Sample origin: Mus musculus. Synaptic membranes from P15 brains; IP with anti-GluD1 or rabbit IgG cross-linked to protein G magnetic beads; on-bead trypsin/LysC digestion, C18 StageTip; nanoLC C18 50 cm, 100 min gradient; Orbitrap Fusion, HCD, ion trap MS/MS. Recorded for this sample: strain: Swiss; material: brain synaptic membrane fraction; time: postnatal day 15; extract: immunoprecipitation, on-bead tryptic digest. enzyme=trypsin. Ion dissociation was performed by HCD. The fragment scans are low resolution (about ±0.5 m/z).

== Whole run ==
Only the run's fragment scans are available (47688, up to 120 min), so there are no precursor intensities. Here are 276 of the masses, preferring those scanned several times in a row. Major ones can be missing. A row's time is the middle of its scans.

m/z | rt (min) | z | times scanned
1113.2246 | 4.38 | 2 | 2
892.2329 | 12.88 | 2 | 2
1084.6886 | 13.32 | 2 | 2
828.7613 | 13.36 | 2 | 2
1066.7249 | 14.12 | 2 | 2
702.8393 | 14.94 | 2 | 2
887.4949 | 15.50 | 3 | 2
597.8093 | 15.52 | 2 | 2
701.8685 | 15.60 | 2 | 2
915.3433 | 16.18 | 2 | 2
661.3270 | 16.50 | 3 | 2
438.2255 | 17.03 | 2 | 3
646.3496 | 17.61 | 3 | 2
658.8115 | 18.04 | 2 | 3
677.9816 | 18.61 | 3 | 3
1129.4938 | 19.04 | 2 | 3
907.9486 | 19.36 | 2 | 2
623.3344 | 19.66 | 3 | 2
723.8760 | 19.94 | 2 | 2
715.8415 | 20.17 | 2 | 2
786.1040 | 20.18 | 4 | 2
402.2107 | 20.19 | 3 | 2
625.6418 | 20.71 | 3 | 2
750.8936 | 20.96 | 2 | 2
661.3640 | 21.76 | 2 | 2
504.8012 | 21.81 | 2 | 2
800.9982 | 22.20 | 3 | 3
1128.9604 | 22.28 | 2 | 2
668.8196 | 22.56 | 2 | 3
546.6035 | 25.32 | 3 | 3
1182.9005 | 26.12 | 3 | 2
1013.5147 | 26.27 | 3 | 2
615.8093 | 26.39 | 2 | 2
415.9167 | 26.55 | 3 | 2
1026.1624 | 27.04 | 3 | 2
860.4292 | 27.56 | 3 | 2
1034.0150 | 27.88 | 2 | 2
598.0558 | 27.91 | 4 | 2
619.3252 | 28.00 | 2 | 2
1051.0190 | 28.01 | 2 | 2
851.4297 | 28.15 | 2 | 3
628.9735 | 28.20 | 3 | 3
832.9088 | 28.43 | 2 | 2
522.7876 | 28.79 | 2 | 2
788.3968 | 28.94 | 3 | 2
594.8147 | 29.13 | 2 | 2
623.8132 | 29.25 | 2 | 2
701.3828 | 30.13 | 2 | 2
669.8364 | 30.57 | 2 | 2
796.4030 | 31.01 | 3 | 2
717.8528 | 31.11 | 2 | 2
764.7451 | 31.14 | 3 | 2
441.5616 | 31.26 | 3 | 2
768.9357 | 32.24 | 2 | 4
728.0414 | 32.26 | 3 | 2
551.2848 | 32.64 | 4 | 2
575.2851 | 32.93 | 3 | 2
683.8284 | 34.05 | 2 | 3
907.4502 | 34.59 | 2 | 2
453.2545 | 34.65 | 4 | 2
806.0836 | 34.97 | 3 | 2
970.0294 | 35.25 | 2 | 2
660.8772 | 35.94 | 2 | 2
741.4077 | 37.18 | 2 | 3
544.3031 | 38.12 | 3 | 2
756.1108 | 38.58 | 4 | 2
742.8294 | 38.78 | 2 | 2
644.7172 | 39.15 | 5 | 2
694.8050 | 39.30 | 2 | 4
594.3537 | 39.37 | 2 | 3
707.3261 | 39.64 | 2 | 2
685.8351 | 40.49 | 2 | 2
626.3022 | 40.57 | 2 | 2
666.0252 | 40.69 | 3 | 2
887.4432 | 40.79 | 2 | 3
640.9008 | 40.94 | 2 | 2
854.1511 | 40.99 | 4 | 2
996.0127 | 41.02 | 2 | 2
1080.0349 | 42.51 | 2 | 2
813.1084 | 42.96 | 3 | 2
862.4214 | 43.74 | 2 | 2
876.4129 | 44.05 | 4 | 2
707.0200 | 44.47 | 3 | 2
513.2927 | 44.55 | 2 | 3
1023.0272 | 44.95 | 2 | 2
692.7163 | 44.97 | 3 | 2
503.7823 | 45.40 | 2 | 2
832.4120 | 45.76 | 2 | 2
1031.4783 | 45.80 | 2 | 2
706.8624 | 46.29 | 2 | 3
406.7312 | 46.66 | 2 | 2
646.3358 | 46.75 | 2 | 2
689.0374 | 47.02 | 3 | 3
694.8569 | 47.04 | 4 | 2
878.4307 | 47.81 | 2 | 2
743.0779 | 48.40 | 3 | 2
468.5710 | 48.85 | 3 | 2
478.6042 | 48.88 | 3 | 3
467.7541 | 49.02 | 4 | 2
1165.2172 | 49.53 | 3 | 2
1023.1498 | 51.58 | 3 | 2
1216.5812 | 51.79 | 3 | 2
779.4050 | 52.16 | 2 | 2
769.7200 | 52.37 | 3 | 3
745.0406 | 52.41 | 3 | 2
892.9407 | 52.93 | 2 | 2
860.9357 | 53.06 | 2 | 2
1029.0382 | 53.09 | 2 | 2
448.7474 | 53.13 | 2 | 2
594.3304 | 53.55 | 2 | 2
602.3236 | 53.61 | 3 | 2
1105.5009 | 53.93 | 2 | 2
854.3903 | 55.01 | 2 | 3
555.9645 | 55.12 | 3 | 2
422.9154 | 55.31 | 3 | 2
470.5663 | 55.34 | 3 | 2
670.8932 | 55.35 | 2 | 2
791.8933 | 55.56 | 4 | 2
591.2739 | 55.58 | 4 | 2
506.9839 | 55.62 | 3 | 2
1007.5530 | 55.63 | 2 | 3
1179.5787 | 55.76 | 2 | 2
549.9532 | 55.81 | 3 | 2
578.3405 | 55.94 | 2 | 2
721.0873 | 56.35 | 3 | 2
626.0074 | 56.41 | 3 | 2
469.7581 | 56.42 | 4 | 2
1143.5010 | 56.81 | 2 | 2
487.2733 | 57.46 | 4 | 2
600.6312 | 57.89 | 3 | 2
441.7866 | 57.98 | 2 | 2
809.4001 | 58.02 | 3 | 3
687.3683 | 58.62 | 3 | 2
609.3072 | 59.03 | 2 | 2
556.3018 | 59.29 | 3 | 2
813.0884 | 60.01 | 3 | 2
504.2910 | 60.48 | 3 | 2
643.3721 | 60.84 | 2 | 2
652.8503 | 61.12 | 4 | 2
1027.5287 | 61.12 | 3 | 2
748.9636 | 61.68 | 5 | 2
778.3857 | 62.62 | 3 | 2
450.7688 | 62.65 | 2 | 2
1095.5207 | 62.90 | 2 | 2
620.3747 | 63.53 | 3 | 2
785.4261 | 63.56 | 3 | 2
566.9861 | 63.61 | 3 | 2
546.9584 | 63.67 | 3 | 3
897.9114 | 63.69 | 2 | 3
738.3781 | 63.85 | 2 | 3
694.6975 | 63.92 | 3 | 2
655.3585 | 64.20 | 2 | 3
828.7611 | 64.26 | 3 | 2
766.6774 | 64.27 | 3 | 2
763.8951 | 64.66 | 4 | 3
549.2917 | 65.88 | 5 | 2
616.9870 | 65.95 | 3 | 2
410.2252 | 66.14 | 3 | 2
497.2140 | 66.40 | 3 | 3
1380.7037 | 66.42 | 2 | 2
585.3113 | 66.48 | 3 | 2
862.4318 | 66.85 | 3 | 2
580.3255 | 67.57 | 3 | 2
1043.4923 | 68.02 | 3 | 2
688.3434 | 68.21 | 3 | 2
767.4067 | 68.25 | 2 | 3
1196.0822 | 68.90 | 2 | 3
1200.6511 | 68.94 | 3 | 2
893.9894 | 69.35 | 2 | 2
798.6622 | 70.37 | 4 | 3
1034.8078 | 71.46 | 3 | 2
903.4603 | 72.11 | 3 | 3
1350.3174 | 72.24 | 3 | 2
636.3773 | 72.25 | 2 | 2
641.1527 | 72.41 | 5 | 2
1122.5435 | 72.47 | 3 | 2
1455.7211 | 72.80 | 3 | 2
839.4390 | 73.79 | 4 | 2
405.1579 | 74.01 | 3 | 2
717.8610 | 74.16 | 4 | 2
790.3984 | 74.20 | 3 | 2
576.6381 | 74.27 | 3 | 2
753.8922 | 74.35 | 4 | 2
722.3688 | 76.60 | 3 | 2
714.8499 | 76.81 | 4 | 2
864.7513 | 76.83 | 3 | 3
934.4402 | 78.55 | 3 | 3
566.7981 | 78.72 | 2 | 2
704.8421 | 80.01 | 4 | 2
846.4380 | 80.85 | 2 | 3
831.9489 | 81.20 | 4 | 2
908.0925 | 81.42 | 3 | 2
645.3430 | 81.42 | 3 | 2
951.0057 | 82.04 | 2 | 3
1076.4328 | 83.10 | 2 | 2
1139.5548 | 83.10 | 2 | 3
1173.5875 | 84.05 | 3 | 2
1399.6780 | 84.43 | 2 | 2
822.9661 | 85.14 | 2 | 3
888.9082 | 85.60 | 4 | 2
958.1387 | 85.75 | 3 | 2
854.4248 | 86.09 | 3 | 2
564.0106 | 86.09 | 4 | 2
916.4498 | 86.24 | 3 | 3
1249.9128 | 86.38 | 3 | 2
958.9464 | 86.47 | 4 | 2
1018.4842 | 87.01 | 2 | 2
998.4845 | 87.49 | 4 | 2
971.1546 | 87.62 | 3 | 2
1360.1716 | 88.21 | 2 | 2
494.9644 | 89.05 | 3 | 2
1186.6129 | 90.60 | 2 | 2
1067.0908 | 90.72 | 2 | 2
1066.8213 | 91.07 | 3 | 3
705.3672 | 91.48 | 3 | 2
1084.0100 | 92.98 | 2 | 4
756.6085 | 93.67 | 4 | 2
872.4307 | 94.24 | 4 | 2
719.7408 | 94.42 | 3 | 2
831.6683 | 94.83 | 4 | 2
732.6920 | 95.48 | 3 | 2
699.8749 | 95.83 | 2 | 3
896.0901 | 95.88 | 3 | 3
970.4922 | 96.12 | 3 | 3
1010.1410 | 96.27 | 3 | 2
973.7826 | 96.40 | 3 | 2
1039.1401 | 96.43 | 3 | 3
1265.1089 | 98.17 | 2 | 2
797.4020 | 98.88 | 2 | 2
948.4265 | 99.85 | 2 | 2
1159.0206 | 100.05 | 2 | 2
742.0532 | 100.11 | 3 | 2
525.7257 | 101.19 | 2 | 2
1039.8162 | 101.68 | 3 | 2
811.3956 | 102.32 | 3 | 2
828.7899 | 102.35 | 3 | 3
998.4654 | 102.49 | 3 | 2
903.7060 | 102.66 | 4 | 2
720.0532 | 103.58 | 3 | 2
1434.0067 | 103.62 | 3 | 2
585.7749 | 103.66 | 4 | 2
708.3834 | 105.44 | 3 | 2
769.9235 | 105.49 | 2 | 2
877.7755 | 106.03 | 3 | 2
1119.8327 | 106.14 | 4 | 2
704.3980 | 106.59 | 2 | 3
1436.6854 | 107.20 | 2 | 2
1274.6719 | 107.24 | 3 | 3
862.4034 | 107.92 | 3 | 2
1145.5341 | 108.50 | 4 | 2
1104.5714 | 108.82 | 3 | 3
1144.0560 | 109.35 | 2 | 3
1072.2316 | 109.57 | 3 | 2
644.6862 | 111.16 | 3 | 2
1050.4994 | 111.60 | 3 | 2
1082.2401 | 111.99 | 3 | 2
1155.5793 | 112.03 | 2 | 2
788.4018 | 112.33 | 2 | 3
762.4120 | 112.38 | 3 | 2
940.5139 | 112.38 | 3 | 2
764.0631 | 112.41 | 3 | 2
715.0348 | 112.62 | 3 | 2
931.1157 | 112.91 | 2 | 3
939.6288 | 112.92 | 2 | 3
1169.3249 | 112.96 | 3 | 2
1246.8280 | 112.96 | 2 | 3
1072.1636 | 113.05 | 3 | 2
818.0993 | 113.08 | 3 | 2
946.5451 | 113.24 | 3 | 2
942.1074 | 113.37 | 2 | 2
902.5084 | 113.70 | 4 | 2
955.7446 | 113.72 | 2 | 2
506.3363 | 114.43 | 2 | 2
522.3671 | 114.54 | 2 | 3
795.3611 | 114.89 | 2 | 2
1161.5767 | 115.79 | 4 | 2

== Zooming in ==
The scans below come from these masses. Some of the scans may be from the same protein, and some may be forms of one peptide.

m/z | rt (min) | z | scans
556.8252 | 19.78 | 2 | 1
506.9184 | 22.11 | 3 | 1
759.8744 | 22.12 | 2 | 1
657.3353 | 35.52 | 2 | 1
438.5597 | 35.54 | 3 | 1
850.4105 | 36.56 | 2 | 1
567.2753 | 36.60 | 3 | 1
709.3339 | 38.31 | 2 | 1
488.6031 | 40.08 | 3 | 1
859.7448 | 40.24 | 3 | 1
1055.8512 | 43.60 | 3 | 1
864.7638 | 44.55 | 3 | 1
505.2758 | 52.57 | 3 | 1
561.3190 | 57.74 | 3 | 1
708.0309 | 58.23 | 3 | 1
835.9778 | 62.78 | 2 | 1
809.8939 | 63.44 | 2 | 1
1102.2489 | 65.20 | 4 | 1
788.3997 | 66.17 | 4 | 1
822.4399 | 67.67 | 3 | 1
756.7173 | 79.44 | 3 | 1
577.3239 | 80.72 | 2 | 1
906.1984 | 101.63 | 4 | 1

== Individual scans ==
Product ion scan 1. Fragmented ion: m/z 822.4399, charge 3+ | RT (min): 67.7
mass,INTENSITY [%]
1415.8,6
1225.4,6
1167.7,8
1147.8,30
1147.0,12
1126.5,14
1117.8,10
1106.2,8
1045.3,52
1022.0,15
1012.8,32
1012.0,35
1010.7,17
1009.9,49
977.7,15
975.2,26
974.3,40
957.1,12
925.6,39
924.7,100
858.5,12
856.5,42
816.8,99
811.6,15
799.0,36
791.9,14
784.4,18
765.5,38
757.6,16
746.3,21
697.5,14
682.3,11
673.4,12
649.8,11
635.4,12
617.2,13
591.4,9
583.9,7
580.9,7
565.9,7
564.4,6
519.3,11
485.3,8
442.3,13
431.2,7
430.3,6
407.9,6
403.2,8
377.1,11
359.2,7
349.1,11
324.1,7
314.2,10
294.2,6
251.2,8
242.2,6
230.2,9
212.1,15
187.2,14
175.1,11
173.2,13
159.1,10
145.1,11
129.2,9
Best hit: ATGFAAVHQLLTERWPTTPVNR
Confidence: 0.99
From: Bridge-like lipid transfer protein family member 1 (Bltp1, A2AAE1)
Explained peaks: 145.1 is a2 or y2^2+, 159.1 is Imm-W, 173.2 is b2, 175.1 is y1, 212.1 is b3-H2O, 230.2 is b3, 359.2 is b4-H2O, 377.1 is b4, 430.3 is b5-H2O, 431.2 is b5-NH3, 442.3 is b9^2+, 485.3 is y4, 519.3 is b6, 649.8 is y16^3+, 673.4 is y17^3+, 746.3 is y19^3+, 765.5 is y20^3+, 784.4 is y7, 791.9 is y13^2+, 799.0 is y21^3+, 816.8 is parent-H2O^3+, 924.7 is y15^2+, 974.3 is y16^2+, 1009.9 is y17^2+, 1045.3 is y18^2+, 1126.5 is y9, 1147.0 is y20^2+

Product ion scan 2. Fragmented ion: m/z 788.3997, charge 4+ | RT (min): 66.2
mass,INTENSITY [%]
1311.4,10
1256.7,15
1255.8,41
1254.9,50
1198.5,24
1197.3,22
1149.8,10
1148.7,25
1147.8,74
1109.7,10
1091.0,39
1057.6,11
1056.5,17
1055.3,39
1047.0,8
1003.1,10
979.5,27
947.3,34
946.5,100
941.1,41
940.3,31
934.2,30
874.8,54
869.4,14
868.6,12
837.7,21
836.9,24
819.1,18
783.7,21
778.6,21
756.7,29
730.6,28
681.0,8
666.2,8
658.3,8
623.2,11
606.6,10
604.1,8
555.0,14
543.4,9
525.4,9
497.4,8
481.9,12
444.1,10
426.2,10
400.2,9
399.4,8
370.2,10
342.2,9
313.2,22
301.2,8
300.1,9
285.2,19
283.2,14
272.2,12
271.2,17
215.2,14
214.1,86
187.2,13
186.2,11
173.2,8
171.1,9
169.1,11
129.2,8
Best hit: GGVVGGTIDVNALEMVAHISEHPNQQPNHK via the M+2 peak
Confidence: 0.95
From: Bridge-like lipid transfer protein family member 1 (Bltp1, A2AAE1)
Explained peaks: 129.2 is y1-H2O, 186.2 is a3, 214.1 is b3, 285.2 is a4, 313.2 is b4, 342.2 is a5, 370.2 is b5, 399.4 is a6, 481.9 is y8^2+, 623.2 is y5 or y16^3+, 658.3 is y11^2+, 666.2 is y17^3+, 819.1 is y14^2+, 836.9 is y22^3+ or b25-H2O^3+, 868.6 is y15^2+, 874.8 is y23^3+, 934.2 is y16^2+, 946.5 is y26^3+, 979.5 is y27^3+, 1055.3 is y18^2+, 1091.0 is y19^2+, 1147.8 is y20^2+, 1197.3 is y21^2+, 1254.9 is y22^2+, 1311.4 is y23^2+

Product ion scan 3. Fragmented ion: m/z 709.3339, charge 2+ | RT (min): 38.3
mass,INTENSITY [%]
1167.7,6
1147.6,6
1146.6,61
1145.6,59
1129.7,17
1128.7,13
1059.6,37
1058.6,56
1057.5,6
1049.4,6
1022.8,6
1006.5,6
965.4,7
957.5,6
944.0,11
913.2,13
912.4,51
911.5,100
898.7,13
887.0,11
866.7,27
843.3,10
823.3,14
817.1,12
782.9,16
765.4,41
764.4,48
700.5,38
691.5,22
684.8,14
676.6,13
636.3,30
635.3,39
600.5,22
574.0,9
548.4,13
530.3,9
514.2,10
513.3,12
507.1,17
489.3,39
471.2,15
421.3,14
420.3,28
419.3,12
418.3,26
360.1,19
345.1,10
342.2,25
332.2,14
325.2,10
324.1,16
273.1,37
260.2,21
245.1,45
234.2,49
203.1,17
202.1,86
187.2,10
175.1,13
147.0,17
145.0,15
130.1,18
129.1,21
Best hit: SGGASFFESQSVSK
Confidence: 0.99
From: Bridge-like lipid transfer protein family member 1 (Bltp1, A2AAE1)
Explained peaks: 129.1 is y1-H2O, 145.0 is b2, 147.0 is y1, 202.1 is b3, 234.2 is y2, 245.1 is a4, 273.1 is b4, 332.2 is a5, 342.2 is b5-H2O, 360.1 is b5, 420.3 is y4, 489.3 is b6-H2O, 507.1 is b6, 548.4 is y5, 635.3 is y6, 700.5 is parent-H2O^2+, 764.4 is y7, 911.5 is y8, 912.4 is y8 iso1, 1057.5 is a11, 1058.6 is y9, 1059.6 is y9 iso1, 1145.6 is y10

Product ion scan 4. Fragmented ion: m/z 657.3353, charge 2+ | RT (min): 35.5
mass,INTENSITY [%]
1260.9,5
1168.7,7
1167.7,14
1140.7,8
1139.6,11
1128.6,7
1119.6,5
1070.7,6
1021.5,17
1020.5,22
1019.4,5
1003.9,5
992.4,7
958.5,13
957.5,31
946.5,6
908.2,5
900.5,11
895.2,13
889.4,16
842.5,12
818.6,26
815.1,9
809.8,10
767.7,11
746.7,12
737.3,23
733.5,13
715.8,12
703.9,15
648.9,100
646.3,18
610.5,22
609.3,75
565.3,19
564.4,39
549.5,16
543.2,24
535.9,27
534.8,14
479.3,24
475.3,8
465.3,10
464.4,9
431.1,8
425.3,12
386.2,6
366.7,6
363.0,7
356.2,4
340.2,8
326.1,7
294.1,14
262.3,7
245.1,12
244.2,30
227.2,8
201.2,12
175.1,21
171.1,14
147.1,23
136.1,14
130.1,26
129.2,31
Best hit: WGLGYKPSYSR
Confidence: 0.99
From: Bridge-like lipid transfer protein family member 1 (Bltp1, A2AAE1)
Explained peaks: 136.1 is Imm-Y, 175.1 is y1, 244.2 is b2, 262.3 is y2, 340.2 is b3-NH3, 386.2 is a4, 425.3 is y3, 479.3 is y8^2+, 535.9 is y9^2+, 564.4 is y10^2+, 609.3 is y5, 610.5 is y5 iso1, 737.3 is y6, 889.4 is b8, 900.5 is y7, 957.5 is y8, 958.5 is y8 iso1, 1070.7 is y9, 1139.6 is b10, 1140.7 is b10 iso1

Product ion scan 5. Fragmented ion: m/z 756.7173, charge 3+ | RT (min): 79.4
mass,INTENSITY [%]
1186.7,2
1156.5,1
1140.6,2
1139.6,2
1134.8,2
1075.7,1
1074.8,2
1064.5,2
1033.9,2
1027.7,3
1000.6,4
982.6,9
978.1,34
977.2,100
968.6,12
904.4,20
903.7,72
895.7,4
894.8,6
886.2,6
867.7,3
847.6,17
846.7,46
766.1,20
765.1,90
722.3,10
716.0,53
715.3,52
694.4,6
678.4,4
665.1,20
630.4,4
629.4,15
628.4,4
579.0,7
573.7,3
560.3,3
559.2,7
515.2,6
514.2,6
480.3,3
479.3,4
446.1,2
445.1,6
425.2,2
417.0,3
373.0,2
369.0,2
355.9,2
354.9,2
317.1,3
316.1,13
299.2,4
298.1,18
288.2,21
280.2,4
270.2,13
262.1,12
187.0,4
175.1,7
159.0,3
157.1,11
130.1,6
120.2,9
Best hit: EWFNYVTATRNEELNLLR
Confidence: 0.99
From: Bridge-like lipid transfer protein family member 1 (Bltp1, A2AAE1)
Explained peaks: 120.2 is Imm-F, 157.1 is y1-H2O, 159.0 is Imm-W, 175.1 is y1, 270.2 is y2-H2O, 288.2 is y2, 298.1 is b2-H2O, 316.1 is b2, 445.1 is b3-H2O, 446.1 is b3-H2O iso1, 559.2 is b4-H2O, 579.0 is y9^2+, 628.4 is y5, 629.4 is y10^2+, 665.1 is y11^2+, 715.3 is y12^2+, 722.3 is b5-H2O, 765.1 is y13^2+, 846.7 is y14^2+, 903.7 is y15^2+, 977.2 is y16^2+, 982.6 is y8-H2O or b16-NH3^2+, 1000.6 is y8

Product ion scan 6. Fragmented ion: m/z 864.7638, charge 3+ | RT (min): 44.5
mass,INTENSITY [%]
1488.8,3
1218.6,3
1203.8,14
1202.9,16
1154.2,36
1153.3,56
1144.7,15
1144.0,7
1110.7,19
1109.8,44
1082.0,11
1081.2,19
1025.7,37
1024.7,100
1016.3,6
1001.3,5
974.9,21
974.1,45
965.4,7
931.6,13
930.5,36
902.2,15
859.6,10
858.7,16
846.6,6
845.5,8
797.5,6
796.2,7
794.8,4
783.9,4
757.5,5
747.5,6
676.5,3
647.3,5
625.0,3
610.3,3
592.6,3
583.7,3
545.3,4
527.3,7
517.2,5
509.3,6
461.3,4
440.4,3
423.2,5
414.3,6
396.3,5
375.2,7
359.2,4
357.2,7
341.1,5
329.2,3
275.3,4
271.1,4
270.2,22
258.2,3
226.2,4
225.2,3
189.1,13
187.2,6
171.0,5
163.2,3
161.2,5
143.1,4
Best hit: STVSGLTSGSGGLGNVDEEPTSVTGRK
Confidence: 0.99
From: Bridge-like lipid transfer protein family member 1 (Bltp1, A2AAE1)
Explained peaks: 161.2 is a2, 171.0 is b2-H2O, 189.1 is b2, 270.2 is b3-H2O, 357.2 is b4-H2O, 375.2 is b4, 414.3 is b5-H2O, 461.3 is y4, 527.3 is b6-H2O, 545.3 is b6, 647.3 is y6, 845.5 is y8, 858.7 is y17^2+, 902.2 is y18^2+, 930.5 is y19^2+, 974.1 is y20^2+, 1024.7 is y21^2+, 1081.2 is y22^2+, 1109.8 is y23^2+, 1153.3 is y24^2+, 1202.9 is y25^2+, 1218.6 is y11, 1488.8 is y14

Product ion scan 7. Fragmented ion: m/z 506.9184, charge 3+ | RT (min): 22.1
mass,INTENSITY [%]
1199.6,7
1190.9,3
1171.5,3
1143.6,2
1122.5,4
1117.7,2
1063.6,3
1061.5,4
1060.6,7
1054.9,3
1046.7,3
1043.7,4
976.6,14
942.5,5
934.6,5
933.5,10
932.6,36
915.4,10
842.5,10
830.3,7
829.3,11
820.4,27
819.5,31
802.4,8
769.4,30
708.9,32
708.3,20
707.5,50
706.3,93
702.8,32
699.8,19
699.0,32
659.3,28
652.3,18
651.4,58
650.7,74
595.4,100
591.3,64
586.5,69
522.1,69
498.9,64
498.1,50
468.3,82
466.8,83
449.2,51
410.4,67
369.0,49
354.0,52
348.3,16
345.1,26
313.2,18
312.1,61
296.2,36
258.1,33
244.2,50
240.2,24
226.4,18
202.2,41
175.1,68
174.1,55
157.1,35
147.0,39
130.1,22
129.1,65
Best hit: NSQEQLLDAAHHR
Confidence: 0.99
From: Bridge-like lipid transfer protein family member 1 (Bltp1, A2AAE1)
Explained peaks: 157.1 is y1-H2O, 174.1 is a2, 175.1 is y1, 202.2 is b2, 296.2 is y5^2+, 312.1 is y2, 345.1 is y6-NH3^2+ or y6-H2O^2+, 354.0 is y6^2+, 410.4 is y7^2+, 449.2 is y3, 466.8 is y8^2+, 591.3 is y5, 595.4 is y10^2+, 659.3 is y11^2+, 702.8 is y12^2+, 706.3 is y6, 707.5 is y6 iso1, 802.4 is y7-NH3, 819.5 is y7, 915.4 is y8-NH3, 932.6 is y8, 933.5 is y8 iso1, 1060.6 is y9, 1061.5 is y9 iso1, 1171.5 is y10-H2O

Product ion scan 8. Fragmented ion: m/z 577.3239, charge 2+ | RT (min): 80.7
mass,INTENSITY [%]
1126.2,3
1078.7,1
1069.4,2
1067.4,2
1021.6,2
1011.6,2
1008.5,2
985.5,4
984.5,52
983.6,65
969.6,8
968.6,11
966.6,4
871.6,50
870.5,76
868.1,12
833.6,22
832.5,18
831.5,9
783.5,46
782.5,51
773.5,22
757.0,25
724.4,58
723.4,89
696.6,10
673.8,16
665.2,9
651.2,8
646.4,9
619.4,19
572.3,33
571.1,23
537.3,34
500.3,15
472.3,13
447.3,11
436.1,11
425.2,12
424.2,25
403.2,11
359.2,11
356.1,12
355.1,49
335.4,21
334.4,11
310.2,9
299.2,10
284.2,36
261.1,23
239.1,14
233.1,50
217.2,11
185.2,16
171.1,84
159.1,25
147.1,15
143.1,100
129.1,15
Best hit: AVLFWLNYK
Confidence: 0.99
From: Bridge-like lipid transfer protein family member 1 (Bltp1, A2AAE1)
Explained peaks: 129.1 is y1-H2O, 143.1 is a2, 147.1 is y1, 159.1 is Imm-W, 171.1 is b2, 284.2 is b3, 310.2 is y2, 424.2 is y3, 537.3 is y4, 723.4 is y5, 870.5 is y6, 871.6 is y6 iso1, 966.6 is y7-NH3, 983.6 is y7, 984.5 is y7 iso1

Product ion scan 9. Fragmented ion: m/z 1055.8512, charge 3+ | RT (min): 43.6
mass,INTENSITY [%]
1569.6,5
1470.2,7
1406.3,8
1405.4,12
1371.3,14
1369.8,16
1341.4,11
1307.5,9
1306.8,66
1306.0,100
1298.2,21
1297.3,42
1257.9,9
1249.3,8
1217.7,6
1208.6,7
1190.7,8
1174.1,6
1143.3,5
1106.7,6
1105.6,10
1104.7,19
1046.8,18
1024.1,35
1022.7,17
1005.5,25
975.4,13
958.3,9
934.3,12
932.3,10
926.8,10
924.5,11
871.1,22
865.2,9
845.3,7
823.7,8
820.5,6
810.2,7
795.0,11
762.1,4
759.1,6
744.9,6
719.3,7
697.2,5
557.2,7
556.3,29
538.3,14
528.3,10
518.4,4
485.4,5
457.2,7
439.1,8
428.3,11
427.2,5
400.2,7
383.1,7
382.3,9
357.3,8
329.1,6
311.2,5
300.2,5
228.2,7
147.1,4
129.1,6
Best hit: AGVEAGAPPGRAPDQEETNTLVANTSNSNGLK
Confidence: 0.99
From: Proton-coupled zinc antiporter SLC30A1 (Slc30a1, Q60738)
Explained peaks: 129.1 is b2, 147.1 is y1, 228.2 is b3, 300.2 is y3-NH3, 329.1 is a4, 357.3 is b4, 400.2 is a5, 428.3 is b5, 457.2 is a6, 485.4 is b6, 518.4 is y5, 528.3 is a7, 538.3 is b7-H2O, 556.3 is b7, 557.2 is b7 iso1, 719.3 is y7, 820.5 is y8, 871.1 is y25^3+, 924.5 is b19^2+, 934.3 is y9, 975.4 is b20^2+, 1005.5 is y10, 1022.7 is b21-H2O^2+, 1104.7 is y11, 1105.6 is y11 iso1, 1208.6 is y23^2+, 1217.7 is y12, 1306.0 is y25^2+, 1341.4 is y26^2+, 1369.8 is y27^2+, 1405.4 is y28^2+

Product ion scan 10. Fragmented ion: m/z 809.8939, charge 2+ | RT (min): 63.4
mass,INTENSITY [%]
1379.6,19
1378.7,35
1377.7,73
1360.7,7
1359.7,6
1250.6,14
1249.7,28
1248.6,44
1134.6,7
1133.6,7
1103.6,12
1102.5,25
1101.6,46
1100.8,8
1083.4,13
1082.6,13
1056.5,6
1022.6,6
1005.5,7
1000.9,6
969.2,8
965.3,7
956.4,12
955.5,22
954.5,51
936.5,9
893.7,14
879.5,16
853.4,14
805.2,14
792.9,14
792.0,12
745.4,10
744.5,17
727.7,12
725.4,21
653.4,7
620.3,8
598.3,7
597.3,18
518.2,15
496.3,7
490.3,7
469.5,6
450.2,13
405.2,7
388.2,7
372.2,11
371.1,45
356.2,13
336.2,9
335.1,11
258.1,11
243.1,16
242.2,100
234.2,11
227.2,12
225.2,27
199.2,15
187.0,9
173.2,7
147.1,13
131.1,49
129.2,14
Best hit: LQEFFTQQFDTSK
Confidence: 0.99
From: Bridge-like lipid transfer protein family member 1 (Bltp1, A2AAE1)
Explained peaks: 147.1 is y1, 225.2 is b2-NH3, 234.2 is y2, 242.2 is b2, 335.1 is y3, 371.1 is b3, 372.2 is b3 iso1, 450.2 is y4, 490.3 is a4, 518.2 is b4, 597.3 is y5, 598.3 is y5 iso1, 725.4 is y6, 744.5 is y12-H2O^2+, 853.4 is y7, 936.5 is y8-H2O, 954.5 is y8, 955.5 is y8 iso1, 1005.5 is b8-NH3, 1022.6 is b8, 1101.6 is y9, 1102.5 is y9 iso1, 1248.6 is y10, 1249.7 is y10 iso1, 1359.7 is y11-H2O, 1360.7 is y11-NH3, 1377.7 is y11, 1378.7 is y11 iso1

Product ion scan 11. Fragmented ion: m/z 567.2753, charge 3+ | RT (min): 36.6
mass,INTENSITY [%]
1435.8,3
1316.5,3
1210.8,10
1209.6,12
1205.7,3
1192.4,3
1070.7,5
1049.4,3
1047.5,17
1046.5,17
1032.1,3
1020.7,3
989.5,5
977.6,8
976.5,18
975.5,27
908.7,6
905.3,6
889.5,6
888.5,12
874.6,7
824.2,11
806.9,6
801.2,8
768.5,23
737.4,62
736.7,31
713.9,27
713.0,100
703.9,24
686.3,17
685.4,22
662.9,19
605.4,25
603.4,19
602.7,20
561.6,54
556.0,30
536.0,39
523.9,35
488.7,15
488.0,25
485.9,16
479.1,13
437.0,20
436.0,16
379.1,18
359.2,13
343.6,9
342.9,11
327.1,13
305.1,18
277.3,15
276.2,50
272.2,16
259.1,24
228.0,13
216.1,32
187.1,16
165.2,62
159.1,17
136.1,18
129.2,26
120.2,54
Best hit: FQTNYASTTHLMTGK
Confidence: 0.99
From: Bridge-like lipid transfer protein family member 1 (Bltp1, A2AAE1)
Explained peaks: 120.2 is Imm-F, 129.2 is y1-H2O, 136.1 is Imm-Y, 187.1 is y2-NH3, 259.1 is b2-NH3, 276.2 is b2, 305.1 is y3, 359.2 is b3-H2O, 488.7 is y9^2+, 523.9 is y10^2+, 561.6 is parent-H2O^3+, 605.4 is y11^2+, 703.9 is y13-H2O^2+, 713.0 is y13^2+, 888.5 is y8, 889.5 is y8 iso1, 975.5 is y9, 976.5 is y9 iso1, 1046.5 is y10, 1209.6 is y11, 1210.8 is y11 iso1

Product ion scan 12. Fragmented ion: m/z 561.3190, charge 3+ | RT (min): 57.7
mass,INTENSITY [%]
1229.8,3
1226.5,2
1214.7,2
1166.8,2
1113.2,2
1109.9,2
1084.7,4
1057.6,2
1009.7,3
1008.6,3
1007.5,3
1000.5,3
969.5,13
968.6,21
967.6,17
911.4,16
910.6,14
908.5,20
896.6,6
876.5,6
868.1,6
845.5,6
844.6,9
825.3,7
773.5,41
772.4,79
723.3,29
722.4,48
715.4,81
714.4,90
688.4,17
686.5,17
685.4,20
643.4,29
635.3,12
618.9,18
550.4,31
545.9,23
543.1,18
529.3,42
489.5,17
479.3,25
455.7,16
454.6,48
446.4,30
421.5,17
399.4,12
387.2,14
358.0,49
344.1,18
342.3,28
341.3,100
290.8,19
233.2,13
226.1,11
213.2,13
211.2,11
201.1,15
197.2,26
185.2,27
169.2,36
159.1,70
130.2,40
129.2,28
Best hit: RALSTWGPVPYLPPK
Confidence: 0.90
From: Bridge-like lipid transfer protein family member 1 (Bltp1, A2AAE1)
Explained peaks: 129.2 is a1 or y1-H2O, 159.1 is Imm-W, 211.2 is b2-NH3, 226.1 is y2-H2O, 341.3 is y3 or b3, 358.0 is y6^2+ or b6^2+, 529.3 is b5, 618.9 is y11-H2O^2+, 714.4 is y6, 772.4 is b7, 773.5 is b7 iso1, 910.6 is y8, 967.6 is y9, 968.6 is b9, 969.5 is b9 iso1

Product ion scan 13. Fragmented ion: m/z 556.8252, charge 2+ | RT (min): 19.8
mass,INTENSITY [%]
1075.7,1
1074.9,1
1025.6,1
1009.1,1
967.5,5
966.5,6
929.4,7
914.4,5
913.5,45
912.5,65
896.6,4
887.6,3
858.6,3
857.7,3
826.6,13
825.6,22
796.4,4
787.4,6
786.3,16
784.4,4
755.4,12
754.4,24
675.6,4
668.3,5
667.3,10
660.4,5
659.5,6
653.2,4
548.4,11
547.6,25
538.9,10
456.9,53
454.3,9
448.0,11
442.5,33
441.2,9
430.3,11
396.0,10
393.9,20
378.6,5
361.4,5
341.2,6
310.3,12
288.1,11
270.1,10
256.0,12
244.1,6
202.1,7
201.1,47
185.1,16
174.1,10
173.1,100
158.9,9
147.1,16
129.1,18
Best hit: SISASGRPPLK
Confidence: 0.99
From: Bridge-like lipid transfer protein family member 1 (Bltp1, A2AAE1)
Explained peaks: 129.1 is y1-H2O, 147.1 is y1, 173.1 is a2, 201.1 is b2, 270.1 is b3-H2O, 288.1 is b3, 341.2 is b4-H2O, 454.3 is y4, 456.9 is y9^2+, 547.6 is parent-H2O^2+, 659.5 is b7, 667.3 is y6, 668.3 is y6 iso1, 754.4 is y7, 755.4 is y7 iso1, 825.6 is y8, 826.6 is y8 iso1, 912.5 is y9, 913.5 is y9 iso1, 966.5 is b10, 1025.6 is y10

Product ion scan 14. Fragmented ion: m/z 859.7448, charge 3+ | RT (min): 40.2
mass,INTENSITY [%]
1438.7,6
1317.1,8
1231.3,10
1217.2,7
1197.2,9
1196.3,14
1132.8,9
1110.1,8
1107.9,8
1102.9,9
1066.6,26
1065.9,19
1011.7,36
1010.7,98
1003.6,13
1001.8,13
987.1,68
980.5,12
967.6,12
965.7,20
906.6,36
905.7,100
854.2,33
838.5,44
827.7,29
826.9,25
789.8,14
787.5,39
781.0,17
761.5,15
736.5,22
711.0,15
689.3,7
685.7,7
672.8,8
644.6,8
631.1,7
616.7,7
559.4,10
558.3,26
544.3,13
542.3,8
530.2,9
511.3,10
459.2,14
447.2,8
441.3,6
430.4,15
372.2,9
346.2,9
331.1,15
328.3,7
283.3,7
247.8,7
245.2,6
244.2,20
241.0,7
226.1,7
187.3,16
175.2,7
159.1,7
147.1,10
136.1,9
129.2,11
Best hit: VSGGEQPIPLWNEHDGTTDGDKPK
Confidence: 0.90
From: Bridge-like lipid transfer protein family member 1 (Bltp1, A2AAE1)
Explained peaks: 129.2 is y1-H2O, 147.1 is y1, 244.2 is y2 or b3, 283.3 is b4-H2O, 328.3 is b7^2+, 372.2 is y3, 544.3 is y5, 558.3 is b6, 559.4 is b6 iso1, 631.1 is b12-H2O^2+, 826.9 is y23^3+, 905.7 is y16^2+, 1001.8 is y18-H2O^2+, 1010.7 is y18^2+, 1196.3 is y22^2+

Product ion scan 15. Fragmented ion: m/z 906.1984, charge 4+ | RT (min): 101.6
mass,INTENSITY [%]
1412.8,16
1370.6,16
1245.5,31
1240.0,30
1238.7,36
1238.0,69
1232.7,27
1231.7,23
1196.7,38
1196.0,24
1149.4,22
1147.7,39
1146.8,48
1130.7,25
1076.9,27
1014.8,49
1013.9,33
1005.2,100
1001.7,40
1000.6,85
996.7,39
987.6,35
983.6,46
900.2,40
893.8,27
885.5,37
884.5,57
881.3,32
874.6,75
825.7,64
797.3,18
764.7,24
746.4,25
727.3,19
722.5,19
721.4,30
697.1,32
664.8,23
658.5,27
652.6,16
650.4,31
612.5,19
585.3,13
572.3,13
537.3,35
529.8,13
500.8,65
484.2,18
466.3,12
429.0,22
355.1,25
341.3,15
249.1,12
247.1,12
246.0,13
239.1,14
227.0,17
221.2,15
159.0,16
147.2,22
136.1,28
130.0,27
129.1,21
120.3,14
Best hit: HQEEQEDVNKPAWGVSSSPWVTFVYALYQVK
Confidence: 0.99
From: Major facilitator superfamily domain-containing protein 6 (Mfsd6, Q8CBH5)
Explained peaks: 129.1 is y1-H2O, 130.0 is y1-NH3, 136.1 is Imm-Y, 147.2 is y1, 249.1 is b2-NH3, 537.3 is y4, 612.5 is b16^3+, 650.4 is y5, 721.4 is y6, 764.7 is b20^3+, 874.6 is b15^2+, 884.5 is y7, 885.5 is y7 iso1, 983.6 is y8, 987.6 is y17^2+, 1005.2 is b18^2+, 1076.9 is y28^3+, 1130.7 is y9, 1146.8 is b20^2+, 1196.0 is b21^2+, 1231.7 is y10

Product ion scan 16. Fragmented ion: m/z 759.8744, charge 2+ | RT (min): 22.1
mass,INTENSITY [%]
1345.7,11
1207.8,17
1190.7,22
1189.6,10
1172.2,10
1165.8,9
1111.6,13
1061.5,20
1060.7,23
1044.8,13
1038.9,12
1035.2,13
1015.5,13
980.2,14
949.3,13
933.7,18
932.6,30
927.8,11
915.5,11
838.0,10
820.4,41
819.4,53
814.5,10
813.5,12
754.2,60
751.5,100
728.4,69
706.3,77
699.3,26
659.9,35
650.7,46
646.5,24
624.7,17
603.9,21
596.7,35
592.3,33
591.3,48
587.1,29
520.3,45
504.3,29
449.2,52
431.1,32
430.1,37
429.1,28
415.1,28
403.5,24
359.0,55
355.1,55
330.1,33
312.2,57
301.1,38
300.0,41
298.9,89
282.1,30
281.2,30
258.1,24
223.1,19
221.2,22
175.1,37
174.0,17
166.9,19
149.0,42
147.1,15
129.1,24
The same neutral mass as scan 7, in a different charge state and at about the same time. Recurring here: that scan's y1, y2, y3, y5, y6, y7 and y8.
Best hit: NSQEQLLDAAHHR
Confidence: 0.99
From: Bridge-like lipid transfer protein family member 1 (Bltp1, A2AAE1)
Explained peaks: 174.0 is a2, 175.1 is y1, 312.2 is y2, 330.1 is b3, 449.2 is y3, 520.3 is y4, 587.1 is b5, 591.3 is y5, 706.3 is y6, 813.5 is b7, 819.4 is y7, 915.5 is y8-NH3, 932.6 is y8, 933.7 is y8 iso1, 1189.6 is y10 or b11-H2O

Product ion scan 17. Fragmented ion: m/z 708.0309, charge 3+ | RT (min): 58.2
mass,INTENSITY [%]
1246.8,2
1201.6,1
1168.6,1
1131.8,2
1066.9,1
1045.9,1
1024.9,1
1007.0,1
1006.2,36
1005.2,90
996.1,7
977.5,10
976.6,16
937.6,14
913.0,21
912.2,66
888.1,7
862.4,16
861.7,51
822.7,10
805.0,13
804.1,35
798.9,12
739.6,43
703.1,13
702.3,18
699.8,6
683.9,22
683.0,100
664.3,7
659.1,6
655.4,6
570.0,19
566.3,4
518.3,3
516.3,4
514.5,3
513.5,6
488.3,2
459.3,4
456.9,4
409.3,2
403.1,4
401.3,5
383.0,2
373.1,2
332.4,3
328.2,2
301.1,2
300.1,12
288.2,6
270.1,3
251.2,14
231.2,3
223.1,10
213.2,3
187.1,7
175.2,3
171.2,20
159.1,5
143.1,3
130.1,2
Best hit: IGETDELPEIRVDAASPGPR
Confidence: 0.99
From: Bridge-like lipid transfer protein family member 1 (Bltp1, A2AAE1)
Explained peaks: 143.1 is a2, 171.2 is b2, 175.2 is y1, 300.1 is b3, 328.2 is y7^2+, 401.3 is b4, 409.3 is y4-NH3, 516.3 is b5, 566.3 is y6-H2O, 570.0 is y11^2+, 655.4 is y7, 683.0 is y13^2+, 702.3 is parent-H2O^3+, 739.6 is y14^2+, 804.1 is y15^2+, 861.7 is y16^2+, 912.2 is y17^2+, 976.6 is y18^2+, 996.1 is y19-H2O^2+, 1005.2 is y19^2+

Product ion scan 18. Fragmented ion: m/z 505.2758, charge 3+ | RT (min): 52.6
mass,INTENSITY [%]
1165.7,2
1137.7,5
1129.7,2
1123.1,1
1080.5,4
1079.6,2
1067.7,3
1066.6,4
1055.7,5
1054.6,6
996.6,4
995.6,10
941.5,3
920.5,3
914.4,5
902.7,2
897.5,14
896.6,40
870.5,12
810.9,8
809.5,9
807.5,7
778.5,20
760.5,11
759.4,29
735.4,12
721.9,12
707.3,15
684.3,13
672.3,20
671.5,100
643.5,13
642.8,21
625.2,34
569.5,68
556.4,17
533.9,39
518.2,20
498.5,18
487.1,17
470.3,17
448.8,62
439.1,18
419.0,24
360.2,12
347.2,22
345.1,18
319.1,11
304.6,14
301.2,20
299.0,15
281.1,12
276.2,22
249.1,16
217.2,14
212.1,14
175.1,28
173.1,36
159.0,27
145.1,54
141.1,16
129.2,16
Against scan 1, this peptide measures about 951.49 Da lighter. The peaks in common include scan 1's b2 and y1. Shifted by that mass, divided by the ion's charge: scan 1's y15^2+ to 448.8 (y7^2+ here), y16^2+ to 498.5 (y8^2+ here), y17^2+ to 533.9 (y9^2+ here), y18^2+ to 569.5 (y10^2+ here), y20^2+ to 671.5 (y12^2+ here).
Best hit: ATGFAAVHQLLTER
Confidence: 0.99
From: Bridge-like lipid transfer protein family member 1 (Bltp1, A2AAE1)
Explained peaks: 145.1 is a2, 173.1 is b2, 175.1 is y1, 212.1 is b3-H2O, 448.8 is y7^2+, 498.5 is y8^2+, 533.9 is y9^2+, 569.5 is y10^2+, 642.8 is y11^2+, 671.5 is y12^2+, 721.9 is y13^2+, 759.4 is y6, 760.5 is y6 iso1, 896.6 is y7, 897.5 is y7 iso1, 995.6 is y8, 1066.6 is y9, 1067.7 is y9 iso1, 1137.7 is y10

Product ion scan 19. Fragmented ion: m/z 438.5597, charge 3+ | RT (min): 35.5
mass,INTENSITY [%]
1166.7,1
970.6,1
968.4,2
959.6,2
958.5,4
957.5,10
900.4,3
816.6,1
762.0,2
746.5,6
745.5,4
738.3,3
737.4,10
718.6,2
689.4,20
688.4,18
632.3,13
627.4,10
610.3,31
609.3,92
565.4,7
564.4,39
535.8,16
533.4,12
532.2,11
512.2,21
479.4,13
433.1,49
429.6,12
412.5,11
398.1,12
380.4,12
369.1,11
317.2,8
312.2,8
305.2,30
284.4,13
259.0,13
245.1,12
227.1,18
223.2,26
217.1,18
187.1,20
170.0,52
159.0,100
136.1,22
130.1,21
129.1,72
Same neutral mass as scan 4, at another charge and at about the same time. Shared peaks include scan 4's y5, y6, y7, y8, y8^2+, y9^2+ and y10^2+.
Best hit: WGLGYKPSYSR
Confidence: 0.99
From: Bridge-like lipid transfer protein family member 1 (Bltp1, A2AAE1)
Explained peaks: 136.1 is Imm-Y, 159.0 is Imm-W, 245.1 is y2-NH3, 305.2 is y5^2+, 369.1 is y6^2+, 479.4 is y8^2+, 512.2 is y4, 535.8 is y9^2+, 564.4 is y10^2+, 609.3 is y5, 610.3 is y5 iso1, 688.4 is b6-NH3, 737.4 is y6, 738.3 is y6 iso1, 900.4 is y7, 957.5 is y8, 958.5 is y8 iso1

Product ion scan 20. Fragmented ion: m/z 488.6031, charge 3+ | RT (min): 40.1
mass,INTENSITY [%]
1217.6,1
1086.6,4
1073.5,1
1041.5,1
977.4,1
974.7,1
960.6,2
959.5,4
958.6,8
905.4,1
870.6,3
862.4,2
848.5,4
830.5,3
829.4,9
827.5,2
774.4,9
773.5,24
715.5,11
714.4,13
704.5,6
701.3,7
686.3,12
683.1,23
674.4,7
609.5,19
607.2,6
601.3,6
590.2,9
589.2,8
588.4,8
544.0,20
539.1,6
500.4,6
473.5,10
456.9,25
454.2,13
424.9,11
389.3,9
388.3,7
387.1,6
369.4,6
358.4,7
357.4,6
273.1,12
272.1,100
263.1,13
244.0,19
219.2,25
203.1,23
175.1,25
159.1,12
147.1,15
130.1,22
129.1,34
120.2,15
Best hit: VFMKEVNEVIQK
Confidence: 0.99
From: Bridge-like lipid transfer protein family member 1 (Bltp1, A2AAE1)
Explained peaks: 120.2 is Imm-F, 129.1 is y1-H2O, 147.1 is y1, 219.2 is a2, 388.3 is y3, 424.9 is b7^2+, 539.1 is b9^2+, 544.0 is y9^2+, 609.5 is y10^2+, 683.1 is y11^2+, 829.4 is y7, 848.5 is b7, 958.6 is y8, 977.4 is b8, 1086.6 is y9, 1217.6 is y10

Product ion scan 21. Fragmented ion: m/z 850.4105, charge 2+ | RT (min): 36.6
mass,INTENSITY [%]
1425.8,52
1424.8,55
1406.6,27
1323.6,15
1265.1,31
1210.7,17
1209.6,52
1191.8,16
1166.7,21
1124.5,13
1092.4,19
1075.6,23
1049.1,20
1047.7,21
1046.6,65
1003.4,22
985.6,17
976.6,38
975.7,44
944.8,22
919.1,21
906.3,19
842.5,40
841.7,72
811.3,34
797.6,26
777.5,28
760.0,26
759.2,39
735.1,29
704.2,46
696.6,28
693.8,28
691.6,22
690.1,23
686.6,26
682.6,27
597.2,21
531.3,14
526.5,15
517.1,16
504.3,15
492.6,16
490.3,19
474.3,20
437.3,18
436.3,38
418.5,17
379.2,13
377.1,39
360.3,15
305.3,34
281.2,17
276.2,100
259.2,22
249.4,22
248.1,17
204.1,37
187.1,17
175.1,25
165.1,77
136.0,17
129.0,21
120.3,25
Same neutral mass as scan 11, at another charge and at about the same time. Recurring here: that scan's b2, y3, y9, y10 and y11.
Best hit: FQTNYASTTHLMTGK
Confidence: 0.99
From: Bridge-like lipid transfer protein family member 1 (Bltp1, A2AAE1)
Explained peaks: 136.0 is Imm-Y, 187.1 is y2-NH3, 204.1 is y2, 248.1 is a2, 259.2 is b2-NH3, 276.2 is b2, 305.3 is y3, 360.3 is b3-NH3, 377.1 is b3, 436.3 is y4, 474.3 is b4-NH3, 531.3 is y5-H2O, 686.6 is y6, 841.7 is parent-H2O^2+, 975.7 is y9, 1046.6 is y10, 1047.7 is y10 iso1, 1209.6 is y11, 1210.7 is y11 iso1, 1323.6 is y12, 1424.8 is y13, 1425.8 is y13 iso1

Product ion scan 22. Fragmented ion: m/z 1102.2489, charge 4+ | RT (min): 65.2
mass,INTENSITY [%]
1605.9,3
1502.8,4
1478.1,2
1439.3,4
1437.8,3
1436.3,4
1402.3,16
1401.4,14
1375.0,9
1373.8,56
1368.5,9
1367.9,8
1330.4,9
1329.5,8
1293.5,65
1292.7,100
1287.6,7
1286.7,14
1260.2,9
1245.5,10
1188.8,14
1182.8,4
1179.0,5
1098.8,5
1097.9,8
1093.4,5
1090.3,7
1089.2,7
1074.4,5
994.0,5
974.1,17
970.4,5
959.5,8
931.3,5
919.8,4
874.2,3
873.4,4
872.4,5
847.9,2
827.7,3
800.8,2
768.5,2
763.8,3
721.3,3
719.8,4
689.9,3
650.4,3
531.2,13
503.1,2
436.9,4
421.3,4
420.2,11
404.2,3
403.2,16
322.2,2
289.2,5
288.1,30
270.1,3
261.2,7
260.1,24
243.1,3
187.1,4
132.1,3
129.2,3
Best hit: TWDQPSQSASFTHMPQSPNVFNEHMTNNTMSPGTAAQSLK via the M+1 peak
Confidence: 0.80
From: Bridge-like lipid transfer protein family member 1 (Bltp1, A2AAE1), if the peptide is right
Explained peaks: 243.1 is y2-NH3, 260.1 is y2, 270.1 is b2-H2O, 288.1 is b2, 403.2 is b3, 404.2 is b3 iso1, 436.9 is y9^2+, 503.1 is a4, 531.2 is b4, 872.4 is y9, 873.4 is y9 iso1, 959.5 is y10, 1245.5 is y23^2+, 1260.2 is y35^3+, 1292.7 is y36^3+, 1368.5 is b24-H2O^2+, 1401.4 is y26^2+

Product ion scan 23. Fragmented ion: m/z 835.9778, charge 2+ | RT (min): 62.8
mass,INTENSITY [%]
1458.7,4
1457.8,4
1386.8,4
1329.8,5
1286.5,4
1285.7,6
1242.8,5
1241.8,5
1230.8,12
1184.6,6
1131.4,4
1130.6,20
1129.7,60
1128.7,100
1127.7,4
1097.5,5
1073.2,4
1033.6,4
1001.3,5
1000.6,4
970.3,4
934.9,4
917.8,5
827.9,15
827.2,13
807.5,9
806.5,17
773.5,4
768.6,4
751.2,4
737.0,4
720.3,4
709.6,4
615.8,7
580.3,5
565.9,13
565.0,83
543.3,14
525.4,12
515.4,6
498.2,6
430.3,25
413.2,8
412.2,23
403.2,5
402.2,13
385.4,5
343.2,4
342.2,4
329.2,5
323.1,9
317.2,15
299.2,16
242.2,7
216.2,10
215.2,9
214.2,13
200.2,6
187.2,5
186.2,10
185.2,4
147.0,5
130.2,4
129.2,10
Best hit: TNTLLPPQPPPIPSAK
Confidence: 0.99
From: Bridge-like lipid transfer protein family member 1 (Bltp1, A2AAE1)
Explained peaks: 129.2 is y1-H2O, 147.0 is y1, 200.2 is y2-H2O, 216.2 is b2, 299.2 is b3-H2O, 317.2 is b3, 402.2 is y4, 412.2 is b4-H2O, 430.3 is b4, 525.4 is b5-H2O, 543.3 is b5, 565.0 is y11^2+, 806.5 is y8, 807.5 is y8 iso1, 827.2 is parent-H2O^2+, 827.9 is parent-NH3^2+, 1128.7 is y11, 1129.7 is y11 iso1

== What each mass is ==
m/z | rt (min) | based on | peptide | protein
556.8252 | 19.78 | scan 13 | SISASGRPPLK | Bltp1
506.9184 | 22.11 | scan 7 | NSQEQLLDAAHHR | Bltp1
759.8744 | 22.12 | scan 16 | NSQEQLLDAAHHR | Bltp1
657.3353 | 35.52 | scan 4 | WGLGYKPSYSR | Bltp1
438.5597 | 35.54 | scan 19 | WGLGYKPSYSR | Bltp1
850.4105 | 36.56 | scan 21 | FQTNYASTTHLMTGK | Bltp1
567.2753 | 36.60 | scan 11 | FQTNYASTTHLMTGK | Bltp1
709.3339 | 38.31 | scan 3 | SGGASFFESQSVSK | Bltp1
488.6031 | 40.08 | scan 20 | VFMKEVNEVIQK | Bltp1
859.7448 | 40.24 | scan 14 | VSGGEQPIPLWNEHDGTTDGDKPK | Bltp1
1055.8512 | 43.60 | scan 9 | AGVEAGAPPGRAPDQEETNTLVANTSNSNGLK | Slc30a1
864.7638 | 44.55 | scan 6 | STVSGLTSGSGGLGNVDEEPTSVTGRK | Bltp1
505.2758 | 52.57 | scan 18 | ATGFAAVHQLLTER | Bltp1
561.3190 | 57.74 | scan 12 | RALSTWGPVPYLPPK | Bltp1
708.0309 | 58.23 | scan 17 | IGETDELPEIRVDAASPGPR | Bltp1
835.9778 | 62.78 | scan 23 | TNTLLPPQPPPIPSAK | Bltp1
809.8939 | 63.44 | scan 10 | LQEFFTQQFDTSK | Bltp1
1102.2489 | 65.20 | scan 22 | TWDQPSQSASFTHMPQSPNVFNEHMTNNTMSPGTAAQSLK via the M+1 peak (uncertain) | Bltp1, if the peptide is right
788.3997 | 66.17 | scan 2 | GGVVGGTIDVNALEMVAHISEHPNQQPNHK via the M+2 peak | Bltp1
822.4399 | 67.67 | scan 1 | ATGFAAVHQLLTERWPTTPVNR | Bltp1
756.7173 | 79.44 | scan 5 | EWFNYVTATRNEELNLLR | Bltp1
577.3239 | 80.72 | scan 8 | AVLFWLNYK | Bltp1
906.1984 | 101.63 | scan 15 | HQEEQEDVNKPAWGVSSSPWVTFVYALYQVK | Mfsd6

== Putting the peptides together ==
- Scans 1, 2, 3, 4, 5, 6, 7, 8, 10, 11, 12, 13, 14, 16, 17, 18, 19, 20, 21 and 23: 17 peptides of Bridge-like lipid transfer protein family member 1 (Bltp1, A2AAE1). These scans cover residues 3116-3151, 3281-3289, 3606-3616, 3619-3629, 3638-3657, 3757-3778, 3842-3856, 3936-3951, 4172-4198, 4218-4231, 4464-4493, 4576-4603, 4612-4624 and 4757-4774 of its 5005 residues. Scan 22 may belong here too.